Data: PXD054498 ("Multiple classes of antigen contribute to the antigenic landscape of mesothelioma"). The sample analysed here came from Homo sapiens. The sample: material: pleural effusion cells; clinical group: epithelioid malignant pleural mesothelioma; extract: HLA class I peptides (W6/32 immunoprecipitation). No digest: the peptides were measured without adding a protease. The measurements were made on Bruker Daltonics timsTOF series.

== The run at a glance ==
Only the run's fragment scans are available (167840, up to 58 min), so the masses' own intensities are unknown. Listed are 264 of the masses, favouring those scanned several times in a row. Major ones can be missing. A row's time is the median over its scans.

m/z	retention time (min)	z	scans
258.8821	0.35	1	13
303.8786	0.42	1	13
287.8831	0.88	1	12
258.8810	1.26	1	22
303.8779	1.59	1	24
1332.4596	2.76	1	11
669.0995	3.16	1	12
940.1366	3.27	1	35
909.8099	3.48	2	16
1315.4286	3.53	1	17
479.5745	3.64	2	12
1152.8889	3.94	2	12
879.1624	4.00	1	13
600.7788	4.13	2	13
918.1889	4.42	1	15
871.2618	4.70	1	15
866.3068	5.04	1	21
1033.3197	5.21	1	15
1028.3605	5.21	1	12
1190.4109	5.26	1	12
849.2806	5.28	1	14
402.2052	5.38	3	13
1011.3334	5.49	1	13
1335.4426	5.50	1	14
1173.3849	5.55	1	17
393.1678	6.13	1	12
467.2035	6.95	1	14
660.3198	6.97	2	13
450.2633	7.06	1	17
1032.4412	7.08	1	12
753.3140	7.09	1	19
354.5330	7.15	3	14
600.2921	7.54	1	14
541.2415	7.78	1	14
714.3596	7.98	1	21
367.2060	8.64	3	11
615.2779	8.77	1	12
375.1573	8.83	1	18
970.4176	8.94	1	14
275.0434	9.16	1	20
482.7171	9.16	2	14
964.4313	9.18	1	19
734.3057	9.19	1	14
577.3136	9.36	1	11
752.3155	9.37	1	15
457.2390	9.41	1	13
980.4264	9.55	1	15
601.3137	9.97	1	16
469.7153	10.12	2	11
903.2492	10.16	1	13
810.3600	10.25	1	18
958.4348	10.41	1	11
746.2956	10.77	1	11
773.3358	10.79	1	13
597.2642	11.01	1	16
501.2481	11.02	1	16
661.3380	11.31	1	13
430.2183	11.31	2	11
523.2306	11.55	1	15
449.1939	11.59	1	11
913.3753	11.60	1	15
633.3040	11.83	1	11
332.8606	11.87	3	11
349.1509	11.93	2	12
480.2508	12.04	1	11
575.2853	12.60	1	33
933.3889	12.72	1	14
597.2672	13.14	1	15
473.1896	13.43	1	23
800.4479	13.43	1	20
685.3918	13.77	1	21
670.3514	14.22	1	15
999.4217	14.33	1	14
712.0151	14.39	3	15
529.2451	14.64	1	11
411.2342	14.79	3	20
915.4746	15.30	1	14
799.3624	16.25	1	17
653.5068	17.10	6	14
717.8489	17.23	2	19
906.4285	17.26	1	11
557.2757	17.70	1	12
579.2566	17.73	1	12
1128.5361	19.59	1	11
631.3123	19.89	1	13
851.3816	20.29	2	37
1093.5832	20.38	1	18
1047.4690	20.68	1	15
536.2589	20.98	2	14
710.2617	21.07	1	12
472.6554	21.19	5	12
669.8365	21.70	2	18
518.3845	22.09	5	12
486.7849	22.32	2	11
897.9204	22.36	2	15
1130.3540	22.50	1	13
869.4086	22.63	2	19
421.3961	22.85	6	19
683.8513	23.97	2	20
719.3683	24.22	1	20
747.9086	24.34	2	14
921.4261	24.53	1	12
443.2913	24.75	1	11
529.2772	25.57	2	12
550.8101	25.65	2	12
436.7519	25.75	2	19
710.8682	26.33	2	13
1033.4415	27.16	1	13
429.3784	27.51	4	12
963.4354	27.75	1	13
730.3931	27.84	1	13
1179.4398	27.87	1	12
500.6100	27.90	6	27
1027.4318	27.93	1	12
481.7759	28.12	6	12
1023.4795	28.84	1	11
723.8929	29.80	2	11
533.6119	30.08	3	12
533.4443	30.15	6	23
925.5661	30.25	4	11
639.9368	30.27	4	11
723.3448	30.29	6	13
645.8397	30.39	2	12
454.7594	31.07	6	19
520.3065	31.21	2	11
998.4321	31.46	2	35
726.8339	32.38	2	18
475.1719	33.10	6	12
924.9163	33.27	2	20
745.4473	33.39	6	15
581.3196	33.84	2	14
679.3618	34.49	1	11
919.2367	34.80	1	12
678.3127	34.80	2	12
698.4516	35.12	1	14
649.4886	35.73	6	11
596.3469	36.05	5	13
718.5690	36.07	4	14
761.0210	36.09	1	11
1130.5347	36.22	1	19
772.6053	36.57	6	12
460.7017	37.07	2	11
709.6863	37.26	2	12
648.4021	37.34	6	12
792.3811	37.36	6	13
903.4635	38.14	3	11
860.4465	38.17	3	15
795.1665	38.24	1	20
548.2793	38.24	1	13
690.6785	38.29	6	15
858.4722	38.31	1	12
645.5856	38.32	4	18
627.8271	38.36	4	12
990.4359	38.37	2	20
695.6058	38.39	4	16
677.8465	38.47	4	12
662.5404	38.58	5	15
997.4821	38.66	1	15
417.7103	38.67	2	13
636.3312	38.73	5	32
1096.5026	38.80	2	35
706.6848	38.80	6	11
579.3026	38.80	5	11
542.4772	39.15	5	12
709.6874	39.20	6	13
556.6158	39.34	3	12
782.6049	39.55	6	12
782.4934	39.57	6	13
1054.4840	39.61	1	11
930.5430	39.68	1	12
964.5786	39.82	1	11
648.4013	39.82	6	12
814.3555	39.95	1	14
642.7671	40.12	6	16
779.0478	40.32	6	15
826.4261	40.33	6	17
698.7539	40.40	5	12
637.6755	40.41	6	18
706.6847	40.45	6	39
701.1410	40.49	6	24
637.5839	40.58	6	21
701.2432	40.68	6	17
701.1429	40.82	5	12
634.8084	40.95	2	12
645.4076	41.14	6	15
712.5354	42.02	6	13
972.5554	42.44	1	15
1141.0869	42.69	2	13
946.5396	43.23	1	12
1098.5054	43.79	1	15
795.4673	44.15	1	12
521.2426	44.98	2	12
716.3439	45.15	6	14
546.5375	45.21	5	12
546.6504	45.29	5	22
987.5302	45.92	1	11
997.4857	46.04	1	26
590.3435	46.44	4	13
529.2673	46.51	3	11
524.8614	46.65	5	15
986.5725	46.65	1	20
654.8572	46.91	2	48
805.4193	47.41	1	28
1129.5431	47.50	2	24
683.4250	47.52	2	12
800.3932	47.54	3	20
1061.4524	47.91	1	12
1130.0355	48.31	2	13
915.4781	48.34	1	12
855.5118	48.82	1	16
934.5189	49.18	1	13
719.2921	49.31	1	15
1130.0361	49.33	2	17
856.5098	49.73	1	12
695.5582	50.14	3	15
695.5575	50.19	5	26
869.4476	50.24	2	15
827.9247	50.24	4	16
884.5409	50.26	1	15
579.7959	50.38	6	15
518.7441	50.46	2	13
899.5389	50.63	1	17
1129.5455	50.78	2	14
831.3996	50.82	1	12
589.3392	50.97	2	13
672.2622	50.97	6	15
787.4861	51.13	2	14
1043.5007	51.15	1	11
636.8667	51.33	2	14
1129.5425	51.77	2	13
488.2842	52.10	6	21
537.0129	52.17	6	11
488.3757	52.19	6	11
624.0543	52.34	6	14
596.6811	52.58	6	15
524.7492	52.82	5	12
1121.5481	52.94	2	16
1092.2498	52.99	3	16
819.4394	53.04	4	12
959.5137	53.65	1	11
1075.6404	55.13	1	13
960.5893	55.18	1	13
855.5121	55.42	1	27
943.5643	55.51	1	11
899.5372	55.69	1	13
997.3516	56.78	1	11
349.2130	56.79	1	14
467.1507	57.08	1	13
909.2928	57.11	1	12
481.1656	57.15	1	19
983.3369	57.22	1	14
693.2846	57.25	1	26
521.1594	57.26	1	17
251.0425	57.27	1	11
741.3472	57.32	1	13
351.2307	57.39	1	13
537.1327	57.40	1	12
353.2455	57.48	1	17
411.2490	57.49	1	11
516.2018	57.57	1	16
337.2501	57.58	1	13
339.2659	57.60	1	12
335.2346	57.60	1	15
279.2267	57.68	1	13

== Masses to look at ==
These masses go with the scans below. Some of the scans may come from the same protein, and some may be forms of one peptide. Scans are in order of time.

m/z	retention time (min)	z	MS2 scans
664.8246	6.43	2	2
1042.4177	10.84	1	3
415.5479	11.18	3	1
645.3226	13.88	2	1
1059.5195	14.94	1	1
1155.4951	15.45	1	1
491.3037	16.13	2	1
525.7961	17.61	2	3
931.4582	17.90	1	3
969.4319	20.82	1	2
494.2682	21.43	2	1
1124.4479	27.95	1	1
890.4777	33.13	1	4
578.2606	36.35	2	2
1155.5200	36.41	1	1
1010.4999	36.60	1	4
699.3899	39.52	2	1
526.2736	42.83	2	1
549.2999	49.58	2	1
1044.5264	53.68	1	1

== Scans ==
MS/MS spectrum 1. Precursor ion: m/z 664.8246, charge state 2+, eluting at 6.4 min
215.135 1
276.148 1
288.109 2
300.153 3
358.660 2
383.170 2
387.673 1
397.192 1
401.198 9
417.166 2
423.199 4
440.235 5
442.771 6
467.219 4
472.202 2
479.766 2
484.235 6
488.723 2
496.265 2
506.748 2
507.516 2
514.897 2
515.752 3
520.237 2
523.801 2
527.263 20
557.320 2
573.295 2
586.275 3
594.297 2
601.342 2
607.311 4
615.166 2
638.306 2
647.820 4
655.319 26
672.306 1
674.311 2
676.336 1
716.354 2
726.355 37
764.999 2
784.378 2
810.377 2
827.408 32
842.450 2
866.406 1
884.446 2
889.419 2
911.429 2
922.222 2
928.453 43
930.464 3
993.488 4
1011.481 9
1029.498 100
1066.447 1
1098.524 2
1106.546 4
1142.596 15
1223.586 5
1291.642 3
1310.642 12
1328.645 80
Proposed peptide: DAITTTAQSHQR
Posterior probability: 99%
From: ATP-dependent 6-phosphofructokinase, liver type (PFKL, P17858) (or a close relative)
Fragment assignments:
- y9, 1029.50
- p, 1328.65
- y8, 928.45
- y6, 726.36
- y7, 827.41
- y5, 655.32
- y4, 527.26
- y10, 1142.60
- b4, 401.20
- y9-H2O, 1011.48
- b5-H2O, 484.24
- y3, 440.24
- y11++, 607.31
- y3-NH3, 423.20
- b3, 300.15
- y7-NH3, 810.38
- b9, 889.42
- y5-NH3, 638.31
- y9-NH3++, 506.75
- b8-H2O, 784.38
- y8-NH3, 911.43
- int(IT), 215.14

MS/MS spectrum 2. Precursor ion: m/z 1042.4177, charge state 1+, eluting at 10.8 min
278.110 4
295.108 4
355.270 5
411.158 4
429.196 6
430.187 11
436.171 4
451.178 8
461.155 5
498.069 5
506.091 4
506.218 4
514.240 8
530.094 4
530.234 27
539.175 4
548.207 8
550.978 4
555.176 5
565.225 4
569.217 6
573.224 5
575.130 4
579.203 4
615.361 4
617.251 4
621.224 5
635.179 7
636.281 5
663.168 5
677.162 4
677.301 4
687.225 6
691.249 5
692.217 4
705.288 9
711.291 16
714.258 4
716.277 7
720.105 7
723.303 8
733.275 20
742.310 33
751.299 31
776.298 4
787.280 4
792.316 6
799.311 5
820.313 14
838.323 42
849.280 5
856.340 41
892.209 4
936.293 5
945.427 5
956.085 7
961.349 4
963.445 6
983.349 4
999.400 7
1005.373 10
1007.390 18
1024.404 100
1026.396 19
Proposed peptide: EGNPDTHSW
Posterior probability: 99%
From: Ubiquitin-associated protein 2-like (UBAP2L, Q14157)
Fragment assignments:
- p-H2O, 1024.40
- b8, 838.32
- y7, 856.34
- y6, 742.31
- b7, 751.30
- y4, 530.23
- b7-H2O, 733.28
- b8-H2O, 820.31
- a7, 723.30
- y3, 429.20

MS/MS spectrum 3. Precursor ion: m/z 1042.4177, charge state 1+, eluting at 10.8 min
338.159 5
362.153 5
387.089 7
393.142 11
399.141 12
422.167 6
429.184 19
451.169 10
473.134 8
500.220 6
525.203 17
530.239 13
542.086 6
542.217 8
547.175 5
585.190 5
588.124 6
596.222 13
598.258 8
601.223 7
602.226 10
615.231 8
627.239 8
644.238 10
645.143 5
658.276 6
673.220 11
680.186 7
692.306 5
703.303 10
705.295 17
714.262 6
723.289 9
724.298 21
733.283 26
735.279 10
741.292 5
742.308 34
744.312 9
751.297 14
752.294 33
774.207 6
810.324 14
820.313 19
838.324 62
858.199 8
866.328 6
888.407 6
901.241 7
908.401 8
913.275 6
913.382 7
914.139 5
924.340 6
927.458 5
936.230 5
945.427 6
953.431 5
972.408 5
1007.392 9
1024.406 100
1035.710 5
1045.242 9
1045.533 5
Same precursor as scan 2 and at about the same time. Recurring here: that scan's b7, b8, y4 and y6.
Proposed peptide: EGNPDTHSW
Posterior probability: 99%
From: Ubiquitin-associated protein 2-like (UBAP2L, Q14157)
Fragment assignments:
- p-H2O, 1024.41
- b8, 838.32
- y6, 742.31
- b7-H2O, 733.28
- y6-H2O, 724.30
- y3, 429.18
- b8-H2O, 820.31
- b7, 751.30
- a8, 810.32
- b6-H2O, 596.22
- y4, 530.24
- y5-H2O, 627.24
- y8, 913.38

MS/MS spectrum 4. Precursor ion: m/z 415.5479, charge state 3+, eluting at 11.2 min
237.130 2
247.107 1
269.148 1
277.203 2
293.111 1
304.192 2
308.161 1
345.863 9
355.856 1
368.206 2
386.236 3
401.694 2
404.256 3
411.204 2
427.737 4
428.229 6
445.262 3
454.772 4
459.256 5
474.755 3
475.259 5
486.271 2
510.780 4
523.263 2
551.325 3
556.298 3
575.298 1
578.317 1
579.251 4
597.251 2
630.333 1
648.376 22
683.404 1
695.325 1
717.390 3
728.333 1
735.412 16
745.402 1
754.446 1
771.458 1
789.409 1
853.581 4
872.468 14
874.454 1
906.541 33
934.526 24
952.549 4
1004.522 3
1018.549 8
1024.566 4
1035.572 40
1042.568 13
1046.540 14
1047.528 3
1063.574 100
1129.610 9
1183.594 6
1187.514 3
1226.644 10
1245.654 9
Proposed peptide: DSAVHSPFTKR
Posterior probability: 99%
From: Ubiquitin-associated protein 2-like (UBAP2L, Q14157)
Fragment assignments:
- y5, 648.38
- y6, 735.41
- y7, 872.47
- y9, 1042.57
- y10, 1129.61
- y7-NH3++, 428.23
- y7-H2O++, 427.74
- b6-H2O, 579.25
- y9-H2O, 1024.57
- y10-H2O++, 556.30
- y4, 551.33
- y3, 404.26
- y6-H2O, 717.39
- y6++, 368.21
- y8++, 486.27
- b6, 597.25

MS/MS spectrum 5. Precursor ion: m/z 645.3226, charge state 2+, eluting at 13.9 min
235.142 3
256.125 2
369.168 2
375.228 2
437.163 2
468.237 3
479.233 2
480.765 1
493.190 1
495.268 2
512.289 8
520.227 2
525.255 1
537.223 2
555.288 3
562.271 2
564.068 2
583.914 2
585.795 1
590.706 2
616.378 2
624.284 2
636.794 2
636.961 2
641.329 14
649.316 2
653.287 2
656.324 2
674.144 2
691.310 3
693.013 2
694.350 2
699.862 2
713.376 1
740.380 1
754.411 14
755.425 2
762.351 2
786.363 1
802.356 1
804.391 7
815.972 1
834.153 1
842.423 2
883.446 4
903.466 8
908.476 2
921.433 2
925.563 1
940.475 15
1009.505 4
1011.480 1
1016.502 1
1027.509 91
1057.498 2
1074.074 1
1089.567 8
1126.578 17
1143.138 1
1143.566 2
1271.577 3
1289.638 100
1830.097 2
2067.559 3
Proposed peptide: YVSGELEHVTR
Posterior probability: 99%
From: ATP-dependent 6-phosphofructokinase, liver type (PFKL, P17858)
Fragment assignments:
- p, 1289.64
- y9, 1027.51
- y10, 1126.58
- y8, 940.48
- y6, 754.41
- y5, 641.33
- y4, 512.29
- y9-H2O, 1009.51
- y7, 883.45
- a2, 235.14
- y10-NH3++, 555.29
- y4-NH3, 495.27
- b6, 649.32
- y6 isotope, 755.43
- y3, 375.23

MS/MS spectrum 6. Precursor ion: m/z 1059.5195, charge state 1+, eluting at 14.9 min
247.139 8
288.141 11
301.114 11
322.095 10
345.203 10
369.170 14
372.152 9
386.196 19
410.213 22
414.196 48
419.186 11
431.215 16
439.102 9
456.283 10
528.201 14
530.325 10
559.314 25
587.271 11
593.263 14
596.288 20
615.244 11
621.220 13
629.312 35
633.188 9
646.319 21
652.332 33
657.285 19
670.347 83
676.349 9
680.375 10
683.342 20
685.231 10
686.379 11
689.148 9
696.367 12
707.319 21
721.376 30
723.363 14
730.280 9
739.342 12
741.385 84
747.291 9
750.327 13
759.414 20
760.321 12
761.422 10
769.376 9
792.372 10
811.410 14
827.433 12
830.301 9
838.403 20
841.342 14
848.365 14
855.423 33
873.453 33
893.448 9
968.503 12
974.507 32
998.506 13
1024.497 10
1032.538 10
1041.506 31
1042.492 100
Proposed peptide: GENIKQANW
Posterior probability: 99%
From: ATP-dependent 6-phosphofructokinase, liver type (PFKL, P17858)
Fragment assignments:
- p-NH3, 1042.49
- b7, 741.39
- b6, 670.35
- b4, 414.20
- y5-NH3, 629.31
- b8, 855.42
- b6-H2O, 652.33
- y7, 873.45
- p-H2O, 1041.51
- y5, 646.32
- y6, 759.41
- b8-NH3, 838.40
- a4, 386.20
- b7-H2O, 723.36
- a8, 827.43
- b3, 301.11

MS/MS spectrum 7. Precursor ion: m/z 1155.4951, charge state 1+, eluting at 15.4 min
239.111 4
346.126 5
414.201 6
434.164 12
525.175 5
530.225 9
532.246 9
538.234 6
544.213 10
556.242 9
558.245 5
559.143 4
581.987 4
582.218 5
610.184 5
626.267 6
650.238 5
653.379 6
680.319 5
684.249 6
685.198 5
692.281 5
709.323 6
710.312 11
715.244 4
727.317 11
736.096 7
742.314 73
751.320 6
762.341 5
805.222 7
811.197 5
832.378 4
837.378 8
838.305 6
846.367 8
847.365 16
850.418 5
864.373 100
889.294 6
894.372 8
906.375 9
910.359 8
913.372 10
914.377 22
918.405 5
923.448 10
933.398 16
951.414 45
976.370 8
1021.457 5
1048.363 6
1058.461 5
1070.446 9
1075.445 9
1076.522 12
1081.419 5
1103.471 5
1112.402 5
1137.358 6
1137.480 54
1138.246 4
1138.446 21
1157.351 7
Relative to scan 2, the neutral mass is about 113.08 Da heavier. The peaks in common include scan 2's y4 and y6. Moved by the same mass: scan 2's b7 to 864.37 (b8 here), b8 to 951.41 (b9 here).
Proposed peptide: LEGNPDTHSW
Posterior probability: 99%
From: Ubiquitin-associated protein 2-like (UBAP2L, Q14157)
Fragment assignments:
- b8, 864.37
- y6, 742.31
- p-H2O, 1137.48
- b9, 951.41
- p-NH3, 1138.45
- b9-H2O, 933.40
- b8-NH3, 847.37
- b7-NH3, 710.31
- b7, 727.32
- y8, 913.37
- y4, 530.23
- b8-H2O, 846.37
- b4, 414.20
- b6, 626.27
- b7-H2O, 709.32
- int(TH), 239.11

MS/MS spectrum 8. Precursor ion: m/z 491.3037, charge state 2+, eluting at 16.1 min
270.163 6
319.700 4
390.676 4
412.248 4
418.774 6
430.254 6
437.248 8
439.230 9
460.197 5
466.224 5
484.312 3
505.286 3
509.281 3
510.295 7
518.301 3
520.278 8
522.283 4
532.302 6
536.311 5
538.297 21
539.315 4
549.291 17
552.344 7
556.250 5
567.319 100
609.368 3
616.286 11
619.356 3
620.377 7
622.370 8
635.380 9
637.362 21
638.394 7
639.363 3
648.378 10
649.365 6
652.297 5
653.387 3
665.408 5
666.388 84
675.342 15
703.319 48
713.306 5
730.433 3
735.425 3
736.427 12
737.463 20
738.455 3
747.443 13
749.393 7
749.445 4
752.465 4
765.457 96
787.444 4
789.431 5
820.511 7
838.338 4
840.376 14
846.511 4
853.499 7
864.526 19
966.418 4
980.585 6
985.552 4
Proposed peptide: KTVTHVVVV
Posterior probability: 99%
From: ETS-related transcription factor Elf-2 (ELF2, Q15723)
Fragment assignments:
- b5, 567.32
- b7, 765.46
- b6, 666.39
- a7, 737.46
- b8, 864.53
- b5-H2O, 549.29
- b7-H2O, 747.44
- b6-H2O, 648.38
- int(TVTH), 439.23
- y6-H2O, 635.38
- int(VTHV), 437.25
- y5, 552.34
- a6, 638.39
- y8, 853.50
- b4, 430.25
- b6-NH3, 649.37
- y7, 752.47
- b8-H2O, 846.51
- b4-H2O, 412.25
- a7 isotope, 738.46
- y6, 653.39

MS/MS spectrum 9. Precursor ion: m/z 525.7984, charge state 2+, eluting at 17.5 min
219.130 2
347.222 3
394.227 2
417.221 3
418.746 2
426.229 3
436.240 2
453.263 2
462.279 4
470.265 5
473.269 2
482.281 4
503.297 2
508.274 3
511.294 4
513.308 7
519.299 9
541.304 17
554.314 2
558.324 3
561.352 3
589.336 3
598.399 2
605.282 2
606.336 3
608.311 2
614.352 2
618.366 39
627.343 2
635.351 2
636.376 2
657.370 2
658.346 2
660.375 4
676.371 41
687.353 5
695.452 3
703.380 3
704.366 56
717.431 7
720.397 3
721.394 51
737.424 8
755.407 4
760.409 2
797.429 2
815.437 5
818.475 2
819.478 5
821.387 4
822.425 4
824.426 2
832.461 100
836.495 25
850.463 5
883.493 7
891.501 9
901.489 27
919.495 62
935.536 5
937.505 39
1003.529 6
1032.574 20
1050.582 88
Proposed peptide: DVVRAYKSL
Posterior probability: 99%
From: GRIP and coiled-coil domain-containing protein 1 (GCC1, Q96CN9)
Fragment assignments:
- b7, 832.46
- p, 1050.58
- b8, 919.50
- b6, 704.37
- a6, 676.37
- b8-H2O, 901.49
- y7, 836.50
- b5, 541.30
- a8, 891.50
- int(RAYK), 519.30
- y6, 737.42
- a5, 513.31
- b7-NH3, 815.44
- b6-NH3, 687.35
- b4, 470.27
- y7-NH3, 819.48
- y8, 935.54
- y6-NH3, 720.40
- y3, 347.22
- y7++, 418.75
- y7-H2O, 818.48
- y2, 219.13

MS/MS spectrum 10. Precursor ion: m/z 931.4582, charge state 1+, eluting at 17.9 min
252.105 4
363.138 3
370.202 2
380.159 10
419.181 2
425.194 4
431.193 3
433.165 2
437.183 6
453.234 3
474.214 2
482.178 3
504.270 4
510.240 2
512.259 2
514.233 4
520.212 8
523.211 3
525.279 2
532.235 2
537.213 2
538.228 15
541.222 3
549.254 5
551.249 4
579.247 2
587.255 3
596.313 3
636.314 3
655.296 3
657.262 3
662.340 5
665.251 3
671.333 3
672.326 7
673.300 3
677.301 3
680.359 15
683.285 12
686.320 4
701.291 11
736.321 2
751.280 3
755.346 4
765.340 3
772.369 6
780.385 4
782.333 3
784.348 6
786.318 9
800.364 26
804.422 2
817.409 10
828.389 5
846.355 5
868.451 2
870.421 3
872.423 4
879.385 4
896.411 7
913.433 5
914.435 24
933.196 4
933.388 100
Proposed peptide: NHQGTYVL
Posterior probability: 99%
From: Trafficking protein particle complex subunit 6A (TRAPPC6A, O75865)
Fragment assignments:
- b7, 800.36
- p-NH3, 914.44
- b5, 538.23
- y6, 680.36
- b6-H2O, 683.29
- b6, 701.29
- y7, 817.41
- b3, 380.16
- b5-H2O, 520.21
- a7, 772.37
- b4, 437.18
- y6-H2O, 662.34
- p-H2O, 913.43
- b2, 252.11
- a6, 673.30
- a5, 510.24

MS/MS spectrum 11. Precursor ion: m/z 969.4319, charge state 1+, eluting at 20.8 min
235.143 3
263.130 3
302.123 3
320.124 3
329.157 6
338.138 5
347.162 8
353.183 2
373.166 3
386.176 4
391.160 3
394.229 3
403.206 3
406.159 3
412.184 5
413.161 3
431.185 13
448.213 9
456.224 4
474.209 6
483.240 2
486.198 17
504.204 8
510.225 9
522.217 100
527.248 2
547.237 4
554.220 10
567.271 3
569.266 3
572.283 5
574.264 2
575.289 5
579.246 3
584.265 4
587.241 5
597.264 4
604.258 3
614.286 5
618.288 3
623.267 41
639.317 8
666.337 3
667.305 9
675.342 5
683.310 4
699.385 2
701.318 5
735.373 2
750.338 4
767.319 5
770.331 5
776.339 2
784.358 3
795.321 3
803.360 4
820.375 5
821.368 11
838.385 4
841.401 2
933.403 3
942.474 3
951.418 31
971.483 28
Proposed peptide: QAFTPSSTM
Posterior probability: 99%
From: Ubiquitin-associated protein 2-like (UBAP2L, Q14157)
Fragment assignments:
- y5, 522.22
- y6, 623.27
- p-H2O, 951.42
- b4-NH3, 431.19
- b4, 448.21
- b3, 347.16
- y5-H2O, 504.20
- b7-H2O, 701.32
- b8, 820.38
- y3, 338.14
- b6-H2O, 614.29
- y7, 770.33
- b8-NH3, 803.36
- int(TPSS), 373.17
- y3-H2O, 320.12
- b5-H2O, 527.25

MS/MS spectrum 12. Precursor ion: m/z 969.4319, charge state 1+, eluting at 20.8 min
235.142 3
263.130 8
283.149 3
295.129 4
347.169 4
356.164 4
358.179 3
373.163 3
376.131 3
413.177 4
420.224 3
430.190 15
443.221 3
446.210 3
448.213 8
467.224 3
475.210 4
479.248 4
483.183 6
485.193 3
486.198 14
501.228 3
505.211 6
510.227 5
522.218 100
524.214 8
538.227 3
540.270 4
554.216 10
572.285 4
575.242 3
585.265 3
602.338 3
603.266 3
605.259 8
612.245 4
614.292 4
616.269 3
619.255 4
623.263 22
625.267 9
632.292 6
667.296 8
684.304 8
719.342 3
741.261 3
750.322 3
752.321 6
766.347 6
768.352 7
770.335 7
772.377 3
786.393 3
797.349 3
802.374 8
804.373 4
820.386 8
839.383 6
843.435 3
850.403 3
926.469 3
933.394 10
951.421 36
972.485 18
The same precursor as scan 11 and at about the same time. The peaks in common include that scan's b3, b4, b8, y5, y6 and y7.
Proposed peptide: QAFTPSSTM
Posterior probability: 95%
From: Ubiquitin-associated protein 2-like (UBAP2L, Q14157)
Fragment assignments:
- y5, 522.22
- p-H2O, 951.42
- y6, 623.26
- y6-H2O, 605.26
- b8-H2O, 802.37
- b4, 448.21
- b8, 820.39
- y7, 770.34
- y7-H2O, 752.32
- b6, 632.29
- b6-H2O, 614.29
- b3, 347.17
- a4, 420.22
- b7, 719.34
- int(TPSS), 373.16

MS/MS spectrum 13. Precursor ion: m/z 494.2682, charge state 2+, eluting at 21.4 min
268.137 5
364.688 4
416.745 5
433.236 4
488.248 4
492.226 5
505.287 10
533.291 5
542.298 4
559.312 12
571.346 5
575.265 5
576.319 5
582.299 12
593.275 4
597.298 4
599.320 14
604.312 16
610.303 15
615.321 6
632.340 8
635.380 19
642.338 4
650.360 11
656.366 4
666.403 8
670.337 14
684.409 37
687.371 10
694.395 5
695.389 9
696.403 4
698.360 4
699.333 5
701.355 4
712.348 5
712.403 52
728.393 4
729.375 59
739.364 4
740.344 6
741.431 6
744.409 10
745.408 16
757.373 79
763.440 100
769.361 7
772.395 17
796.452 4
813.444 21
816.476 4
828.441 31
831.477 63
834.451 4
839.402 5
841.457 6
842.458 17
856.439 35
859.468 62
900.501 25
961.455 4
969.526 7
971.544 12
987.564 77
Proposed peptide: SHQRTFVL
Posterior probability: 99%
From: ATP-dependent 6-phosphofructokinase, liver type (PFKL, P17858) (or a close relative)
Fragment assignments:
- y6, 763.44
- b6, 757.37
- a6, 729.38
- b7, 856.44
- a7, 828.44
- y7, 900.50
- y5, 635.38
- b5, 610.30
- b6-NH3, 740.34
- b7-NH3, 839.40
- b4-NH3, 492.23
- b5-NH3, 593.28
- b6-H2O, 739.36

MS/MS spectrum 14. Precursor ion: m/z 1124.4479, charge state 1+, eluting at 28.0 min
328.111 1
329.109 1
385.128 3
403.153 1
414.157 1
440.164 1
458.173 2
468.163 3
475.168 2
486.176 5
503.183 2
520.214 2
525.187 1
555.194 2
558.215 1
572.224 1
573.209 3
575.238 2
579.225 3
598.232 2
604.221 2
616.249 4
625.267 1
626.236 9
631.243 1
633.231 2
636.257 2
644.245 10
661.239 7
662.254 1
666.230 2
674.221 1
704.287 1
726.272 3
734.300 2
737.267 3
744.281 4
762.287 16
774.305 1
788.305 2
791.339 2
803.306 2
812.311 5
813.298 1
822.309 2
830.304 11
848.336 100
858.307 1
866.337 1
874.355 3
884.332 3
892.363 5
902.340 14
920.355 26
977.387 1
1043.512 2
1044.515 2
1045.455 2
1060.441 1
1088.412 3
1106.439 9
Proposed peptide: FEPDDGTSAW
Posterior probability: 99%
From: Ubiquitin-associated protein 2-like (UBAP2L, Q14157)
Fragment assignments:
- y8, 848.34
- b9, 920.36
- b7, 762.29
- b9-H2O, 902.34
- p-H2O, 1106.44
- b6, 661.24
- int(PDDGT), 486.18
- a9, 892.36
- b7-H2O, 744.28
- int(PDDGTS), 573.21
- int(PDDG), 385.13
- b5, 604.22
- y6, 636.26
- a7, 734.30
- int(PDD), 328.11

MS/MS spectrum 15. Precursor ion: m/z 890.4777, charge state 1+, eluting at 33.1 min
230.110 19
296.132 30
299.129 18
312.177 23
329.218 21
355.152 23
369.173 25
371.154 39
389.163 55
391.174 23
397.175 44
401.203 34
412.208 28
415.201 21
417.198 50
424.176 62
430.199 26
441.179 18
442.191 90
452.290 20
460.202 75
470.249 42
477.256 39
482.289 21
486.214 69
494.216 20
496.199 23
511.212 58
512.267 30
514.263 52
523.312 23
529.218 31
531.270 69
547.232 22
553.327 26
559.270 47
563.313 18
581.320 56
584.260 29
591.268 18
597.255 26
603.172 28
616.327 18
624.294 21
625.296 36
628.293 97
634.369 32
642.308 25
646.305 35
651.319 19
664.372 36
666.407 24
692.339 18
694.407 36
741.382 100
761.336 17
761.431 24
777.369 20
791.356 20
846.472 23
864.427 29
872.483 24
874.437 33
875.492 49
Proposed peptide: ETVSAASLL
Posterior probability: 90%
Alternatives: EAATSSVLL - 5%
More than one peptide fits the precursor and some of the fragments.
From: Ubiquitin-associated protein 2-like (UBAP2L, Q14157)
Fragment assignments (best match):
- b8-H2O, 741.38
- b7-H2O, 628.29
- a6, 531.27
- b4, 417.20
- b6, 559.27
- b7, 646.31
- y8, 761.43
- p-H2O, 872.48

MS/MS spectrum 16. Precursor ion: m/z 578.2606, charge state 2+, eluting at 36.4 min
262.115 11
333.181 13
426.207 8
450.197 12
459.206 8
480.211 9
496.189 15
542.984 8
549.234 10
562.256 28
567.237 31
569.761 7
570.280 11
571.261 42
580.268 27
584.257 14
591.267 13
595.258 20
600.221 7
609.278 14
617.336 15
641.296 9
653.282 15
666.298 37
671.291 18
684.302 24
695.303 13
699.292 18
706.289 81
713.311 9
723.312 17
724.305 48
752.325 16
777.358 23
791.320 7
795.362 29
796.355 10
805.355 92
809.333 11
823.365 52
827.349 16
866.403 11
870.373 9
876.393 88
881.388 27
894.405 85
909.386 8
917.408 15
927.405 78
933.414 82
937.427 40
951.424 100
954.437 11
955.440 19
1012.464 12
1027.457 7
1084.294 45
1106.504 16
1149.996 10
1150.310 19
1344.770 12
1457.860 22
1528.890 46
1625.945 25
Proposed peptide: EVGWHDVAGW
Posterior probability: 99%
From: ATP-dependent 6-phosphofructokinase, liver type (PFKL, P17858)
Fragment assignments:
- b9, 951.42
- b7-H2O, 805.36
- b8-H2O, 876.39
- b8, 894.41
- b9-H2O, 933.41
- b6-H2O, 706.29
- y8, 927.41
- b7, 823.37
- b6, 724.31
- y6-H2O, 666.30
- a7, 795.36
- y6, 684.30
- int(GWHD), 496.19
- b5, 609.28
- b5-H2O, 591.27
- y2, 262.12
- a8, 866.40
- a7 isotope, 796.36
- y7, 870.37
- y8-H2O, 909.39

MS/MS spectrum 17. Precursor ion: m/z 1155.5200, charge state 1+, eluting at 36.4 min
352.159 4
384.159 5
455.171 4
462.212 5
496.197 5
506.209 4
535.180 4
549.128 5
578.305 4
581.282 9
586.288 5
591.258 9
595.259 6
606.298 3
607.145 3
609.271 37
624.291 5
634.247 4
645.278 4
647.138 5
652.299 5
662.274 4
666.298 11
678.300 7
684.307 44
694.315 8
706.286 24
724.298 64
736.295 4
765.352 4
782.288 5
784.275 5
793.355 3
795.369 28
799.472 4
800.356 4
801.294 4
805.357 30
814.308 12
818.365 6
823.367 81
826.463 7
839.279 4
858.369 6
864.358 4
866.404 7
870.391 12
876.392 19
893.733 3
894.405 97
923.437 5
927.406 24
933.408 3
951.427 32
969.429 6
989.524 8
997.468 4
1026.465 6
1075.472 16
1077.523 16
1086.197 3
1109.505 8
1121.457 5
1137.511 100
Same neutral mass as scan 16, at another charge and at about the same time. Shared peaks include scan 16's b5, b6, b7, b8, b9, y6, y7 and y8.
Proposed peptide: EVGWHDVAGW
Posterior probability: 99%
From: ATP-dependent 6-phosphofructokinase, liver type (PFKL, P17858)
Fragment assignments:
- p-H2O, 1137.51
- b8, 894.41
- b7, 823.37
- b6, 724.30
- y6, 684.31
- b5, 609.27
- b9, 951.43
- b7-H2O, 805.36
- a7, 795.37
- y8, 927.41
- b6-H2O, 706.29
- b8-H2O, 876.39
- y7, 870.39
- y6-H2O, 666.30
- b5-H2O, 591.26
- a5, 581.28
- a8, 866.40
- y9, 1026.47
- int(GWHD), 496.20
- a9, 923.44
- int(HDV), 352.16
- b9-H2O, 933.41

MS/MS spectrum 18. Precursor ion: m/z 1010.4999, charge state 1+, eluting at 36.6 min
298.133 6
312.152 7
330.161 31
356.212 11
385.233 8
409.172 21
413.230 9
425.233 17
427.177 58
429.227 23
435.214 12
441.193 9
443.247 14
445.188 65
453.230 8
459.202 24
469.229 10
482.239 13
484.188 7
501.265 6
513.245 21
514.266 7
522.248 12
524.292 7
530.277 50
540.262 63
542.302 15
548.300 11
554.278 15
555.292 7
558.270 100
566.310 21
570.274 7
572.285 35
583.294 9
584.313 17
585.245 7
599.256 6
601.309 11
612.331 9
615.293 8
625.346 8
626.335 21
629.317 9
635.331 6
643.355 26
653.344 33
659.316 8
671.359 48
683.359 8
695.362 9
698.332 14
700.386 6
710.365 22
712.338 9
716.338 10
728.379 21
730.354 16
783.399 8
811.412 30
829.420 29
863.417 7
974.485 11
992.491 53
Proposed peptide: EVSELLGTY
Posterior probability: 99%
From: GRIP and coiled-coil domain-containing protein 1 (GCC1, Q96CN9)
Fragment assignments:
- b5, 558.27
- b4, 445.19
- b5-H2O, 540.26
- b4-H2O, 427.18
- p-H2O, 992.49
- a5, 530.28
- b6, 671.36
- b6-H2O, 653.34
- int(SEL), 330.16
- b8-H2O, 811.41
- b8, 829.42
- a6, 643.36
- int(VSEL), 429.23
- b7-H2O, 710.37
- b7, 728.38
- y5, 566.31
- int(SELL), 443.25
- y4-H2O, 435.21
- int(ELL), 356.21
- y5-H2O, 548.30
- y6, 695.36
- int(ELLG), 413.23
- y4, 453.23
- int(SEL-H2O), 312.15
- a7, 700.39

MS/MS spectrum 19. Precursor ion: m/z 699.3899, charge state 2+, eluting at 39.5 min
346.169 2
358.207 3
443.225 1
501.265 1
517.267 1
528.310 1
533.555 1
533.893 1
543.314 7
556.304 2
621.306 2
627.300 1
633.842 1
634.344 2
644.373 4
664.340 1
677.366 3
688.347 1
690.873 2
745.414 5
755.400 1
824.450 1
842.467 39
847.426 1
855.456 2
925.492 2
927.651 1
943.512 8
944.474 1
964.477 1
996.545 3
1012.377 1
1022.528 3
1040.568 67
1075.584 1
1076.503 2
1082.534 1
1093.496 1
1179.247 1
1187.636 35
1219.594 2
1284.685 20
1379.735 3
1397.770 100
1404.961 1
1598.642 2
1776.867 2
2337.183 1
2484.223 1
Proposed peptide: IPFPTPTTPLTGR
Posterior probability: 99%
From: Ubiquitin-associated protein 2-like (UBAP2L, Q14157)
Fragment assignments:
- p, 1397.77
- y10, 1040.57
- y8, 842.47
- y11, 1187.64
- y12, 1284.69
- y9, 943.51
- y5, 543.31
- y7, 745.41
- y6, 644.37
- b3, 358.21
- b5, 556.30
- int(FPT), 346.17
- b8, 855.46
- y9-H2O, 925.49
- p-NH3++, 690.87
- a5, 528.31
- y12-H2O++, 633.84
- int(PFPT), 443.23
- y8-H2O, 824.45

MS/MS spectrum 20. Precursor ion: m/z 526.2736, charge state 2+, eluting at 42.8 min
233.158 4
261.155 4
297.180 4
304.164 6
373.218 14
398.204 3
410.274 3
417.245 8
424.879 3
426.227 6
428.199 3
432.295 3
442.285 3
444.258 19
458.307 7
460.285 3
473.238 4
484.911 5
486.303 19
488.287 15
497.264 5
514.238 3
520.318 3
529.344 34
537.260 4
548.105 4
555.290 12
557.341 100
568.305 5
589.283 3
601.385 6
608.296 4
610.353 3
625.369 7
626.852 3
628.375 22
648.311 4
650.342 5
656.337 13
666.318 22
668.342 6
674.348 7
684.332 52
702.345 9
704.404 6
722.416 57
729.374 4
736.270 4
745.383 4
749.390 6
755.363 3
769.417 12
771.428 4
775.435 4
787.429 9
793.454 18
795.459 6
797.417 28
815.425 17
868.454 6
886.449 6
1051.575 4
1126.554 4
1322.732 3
Proposed peptide: EEAPKFLAF
Posterior probability: 99%
From: Trafficking protein particle complex subunit 6A (TRAPPC6A, O75865)
Fragment assignments:
- int(PKFLA), 557.34
- y6, 722.42
- b6-H2O, 684.33
- b7-H2O, 797.42
- int(PKFL), 486.30
- int(APKF), 444.26
- y7, 793.45
- b7, 815.43
- int(PKF), 373.22
- b5, 555.29
- b6, 702.35
- a7, 787.43
- a6, 674.35
- y5, 625.37
- b8, 886.45
- int(EAPK), 426.23
- b8-H2O, 868.45
- y4, 497.26
- b5-H2O, 537.26
- int(KFLA), 460.29

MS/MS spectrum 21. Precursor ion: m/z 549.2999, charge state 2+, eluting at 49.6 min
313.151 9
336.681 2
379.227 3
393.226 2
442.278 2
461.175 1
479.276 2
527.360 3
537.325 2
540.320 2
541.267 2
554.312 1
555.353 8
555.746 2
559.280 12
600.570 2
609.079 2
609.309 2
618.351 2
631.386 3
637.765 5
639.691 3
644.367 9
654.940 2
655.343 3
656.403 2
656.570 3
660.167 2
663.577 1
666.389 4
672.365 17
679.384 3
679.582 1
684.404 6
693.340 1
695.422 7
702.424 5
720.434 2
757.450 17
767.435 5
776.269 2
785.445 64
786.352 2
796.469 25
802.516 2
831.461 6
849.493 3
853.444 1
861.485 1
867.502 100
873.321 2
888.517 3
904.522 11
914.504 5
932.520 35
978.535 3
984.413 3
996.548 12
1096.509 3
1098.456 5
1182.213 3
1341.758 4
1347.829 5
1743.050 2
Proposed peptide: TEATRILFF
Posterior probability: 99%
From: 26S proteasome non-ATPase regulatory subunit 8 (PSMD8, P48556)
Fragment assignments:
- y7, 867.50
- b7, 785.45
- b8, 932.52
- y6, 796.47
- b6, 672.37
- a7, 757.45
- b5, 559.28
- y8, 996.55
- a8, 904.52
- y2, 313.15
- a6, 644.37
- y5, 695.42
- b7-H2O, 767.44
- b8-H2O, 914.50
- y7-H2O, 849.49
- b6-NH3, 655.34
- y8-H2O, 978.54
- b5-H2O, 541.27
- b7++, 393.23
- int(ATRI), 442.28
- b6++, 336.68

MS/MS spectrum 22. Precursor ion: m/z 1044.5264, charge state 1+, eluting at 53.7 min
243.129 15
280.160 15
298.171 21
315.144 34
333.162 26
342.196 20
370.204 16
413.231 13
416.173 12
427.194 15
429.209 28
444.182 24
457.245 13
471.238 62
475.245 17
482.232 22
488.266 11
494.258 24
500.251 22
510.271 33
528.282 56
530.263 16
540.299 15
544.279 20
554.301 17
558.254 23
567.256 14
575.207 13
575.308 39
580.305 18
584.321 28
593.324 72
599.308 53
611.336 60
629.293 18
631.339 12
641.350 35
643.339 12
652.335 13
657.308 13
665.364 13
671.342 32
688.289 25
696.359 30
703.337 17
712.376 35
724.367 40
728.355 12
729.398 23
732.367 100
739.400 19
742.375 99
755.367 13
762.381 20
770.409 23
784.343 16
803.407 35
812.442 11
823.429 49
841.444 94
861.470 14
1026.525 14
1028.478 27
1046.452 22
Proposed peptide: DILEIGAQW
Posterior probability: 99%
From: 26S proteasome non-ATPase regulatory subunit 8 (PSMD8, P48556)
Fragment assignments:
- b4, 471.24
- b8-NH3, 823.43
- b7, 712.38
- b6, 641.35
- y2-H2O, 315.14
- b5, 584.32
- y2, 333.16
- y4-NH3, 444.18
- b3, 342.20
- y6, 703.34
- p-H2O, 1026.53

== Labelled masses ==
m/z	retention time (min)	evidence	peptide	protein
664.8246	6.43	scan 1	DAITTTAQSHQR	PFKL (or a close relative)
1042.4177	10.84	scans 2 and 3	EGNPDTHSW	UBAP2L
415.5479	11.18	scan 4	DSAVHSPFTKR	UBAP2L
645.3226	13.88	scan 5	YVSGELEHVTR	PFKL
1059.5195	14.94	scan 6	GENIKQANW	PFKL
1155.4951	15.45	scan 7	LEGNPDTHSW	UBAP2L
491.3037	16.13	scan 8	KTVTHVVVV	ELF2
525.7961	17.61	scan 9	DVVRAYKSL	GCC1
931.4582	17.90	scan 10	NHQGTYVL	TRAPPC6A
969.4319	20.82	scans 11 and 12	QAFTPSSTM	UBAP2L
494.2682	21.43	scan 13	SHQRTFVL	PFKL (or a close relative)
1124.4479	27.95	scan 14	FEPDDGTSAW	UBAP2L
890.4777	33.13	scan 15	ETVSAASLL	UBAP2L
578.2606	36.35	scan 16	EVGWHDVAGW	PFKL
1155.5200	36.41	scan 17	EVGWHDVAGW	PFKL
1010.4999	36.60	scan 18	EVSELLGTY	GCC1
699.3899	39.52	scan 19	IPFPTPTTPLTGR	UBAP2L
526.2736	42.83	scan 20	EEAPKFLAF	TRAPPC6A
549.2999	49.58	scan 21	TEATRILFF	PSMD8
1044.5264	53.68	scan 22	DILEIGAQW	PSMD8

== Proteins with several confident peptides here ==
- Scans 1, 5, 6, 13, 16 and 17: 5 peptides of ATP-dependent 6-phosphofructokinase, liver type (PFKL, P17858). These scans cover residues 62-70, 190-205, 449-458 and 761-771 of its 780 residues. 2 of the peptides could also come from a close relative.
- Scans 2, 3, 4, 7, 11, 12, 14, 15 and 19: 7 peptides of Ubiquitin-associated protein 2-like (UBAP2L, Q14157). These scans cover residues 87-96, 228-237, 411-430, 658-666 and 837-849 of its 1087 residues.
- Scans 9 and 18: 2 peptides of GRIP and coiled-coil domain-containing protein 1 (GCC1, Q96CN9). These scans cover residues 37-45 and 372-380 of its 775 residues.
- Scans 10 and 20: 2 peptides of Trafficking protein particle complex subunit 6A (TRAPPC6A, O75865). These scans cover residues 88-95 and 114-122 of its 159 residues.
- Scans 21 and 22: 2 peptides of 26S proteasome non-ATPase regulatory subunit 8 (PSMD8, P48556). These scans cover residues 146-154 and 285-293 of its 350 residues.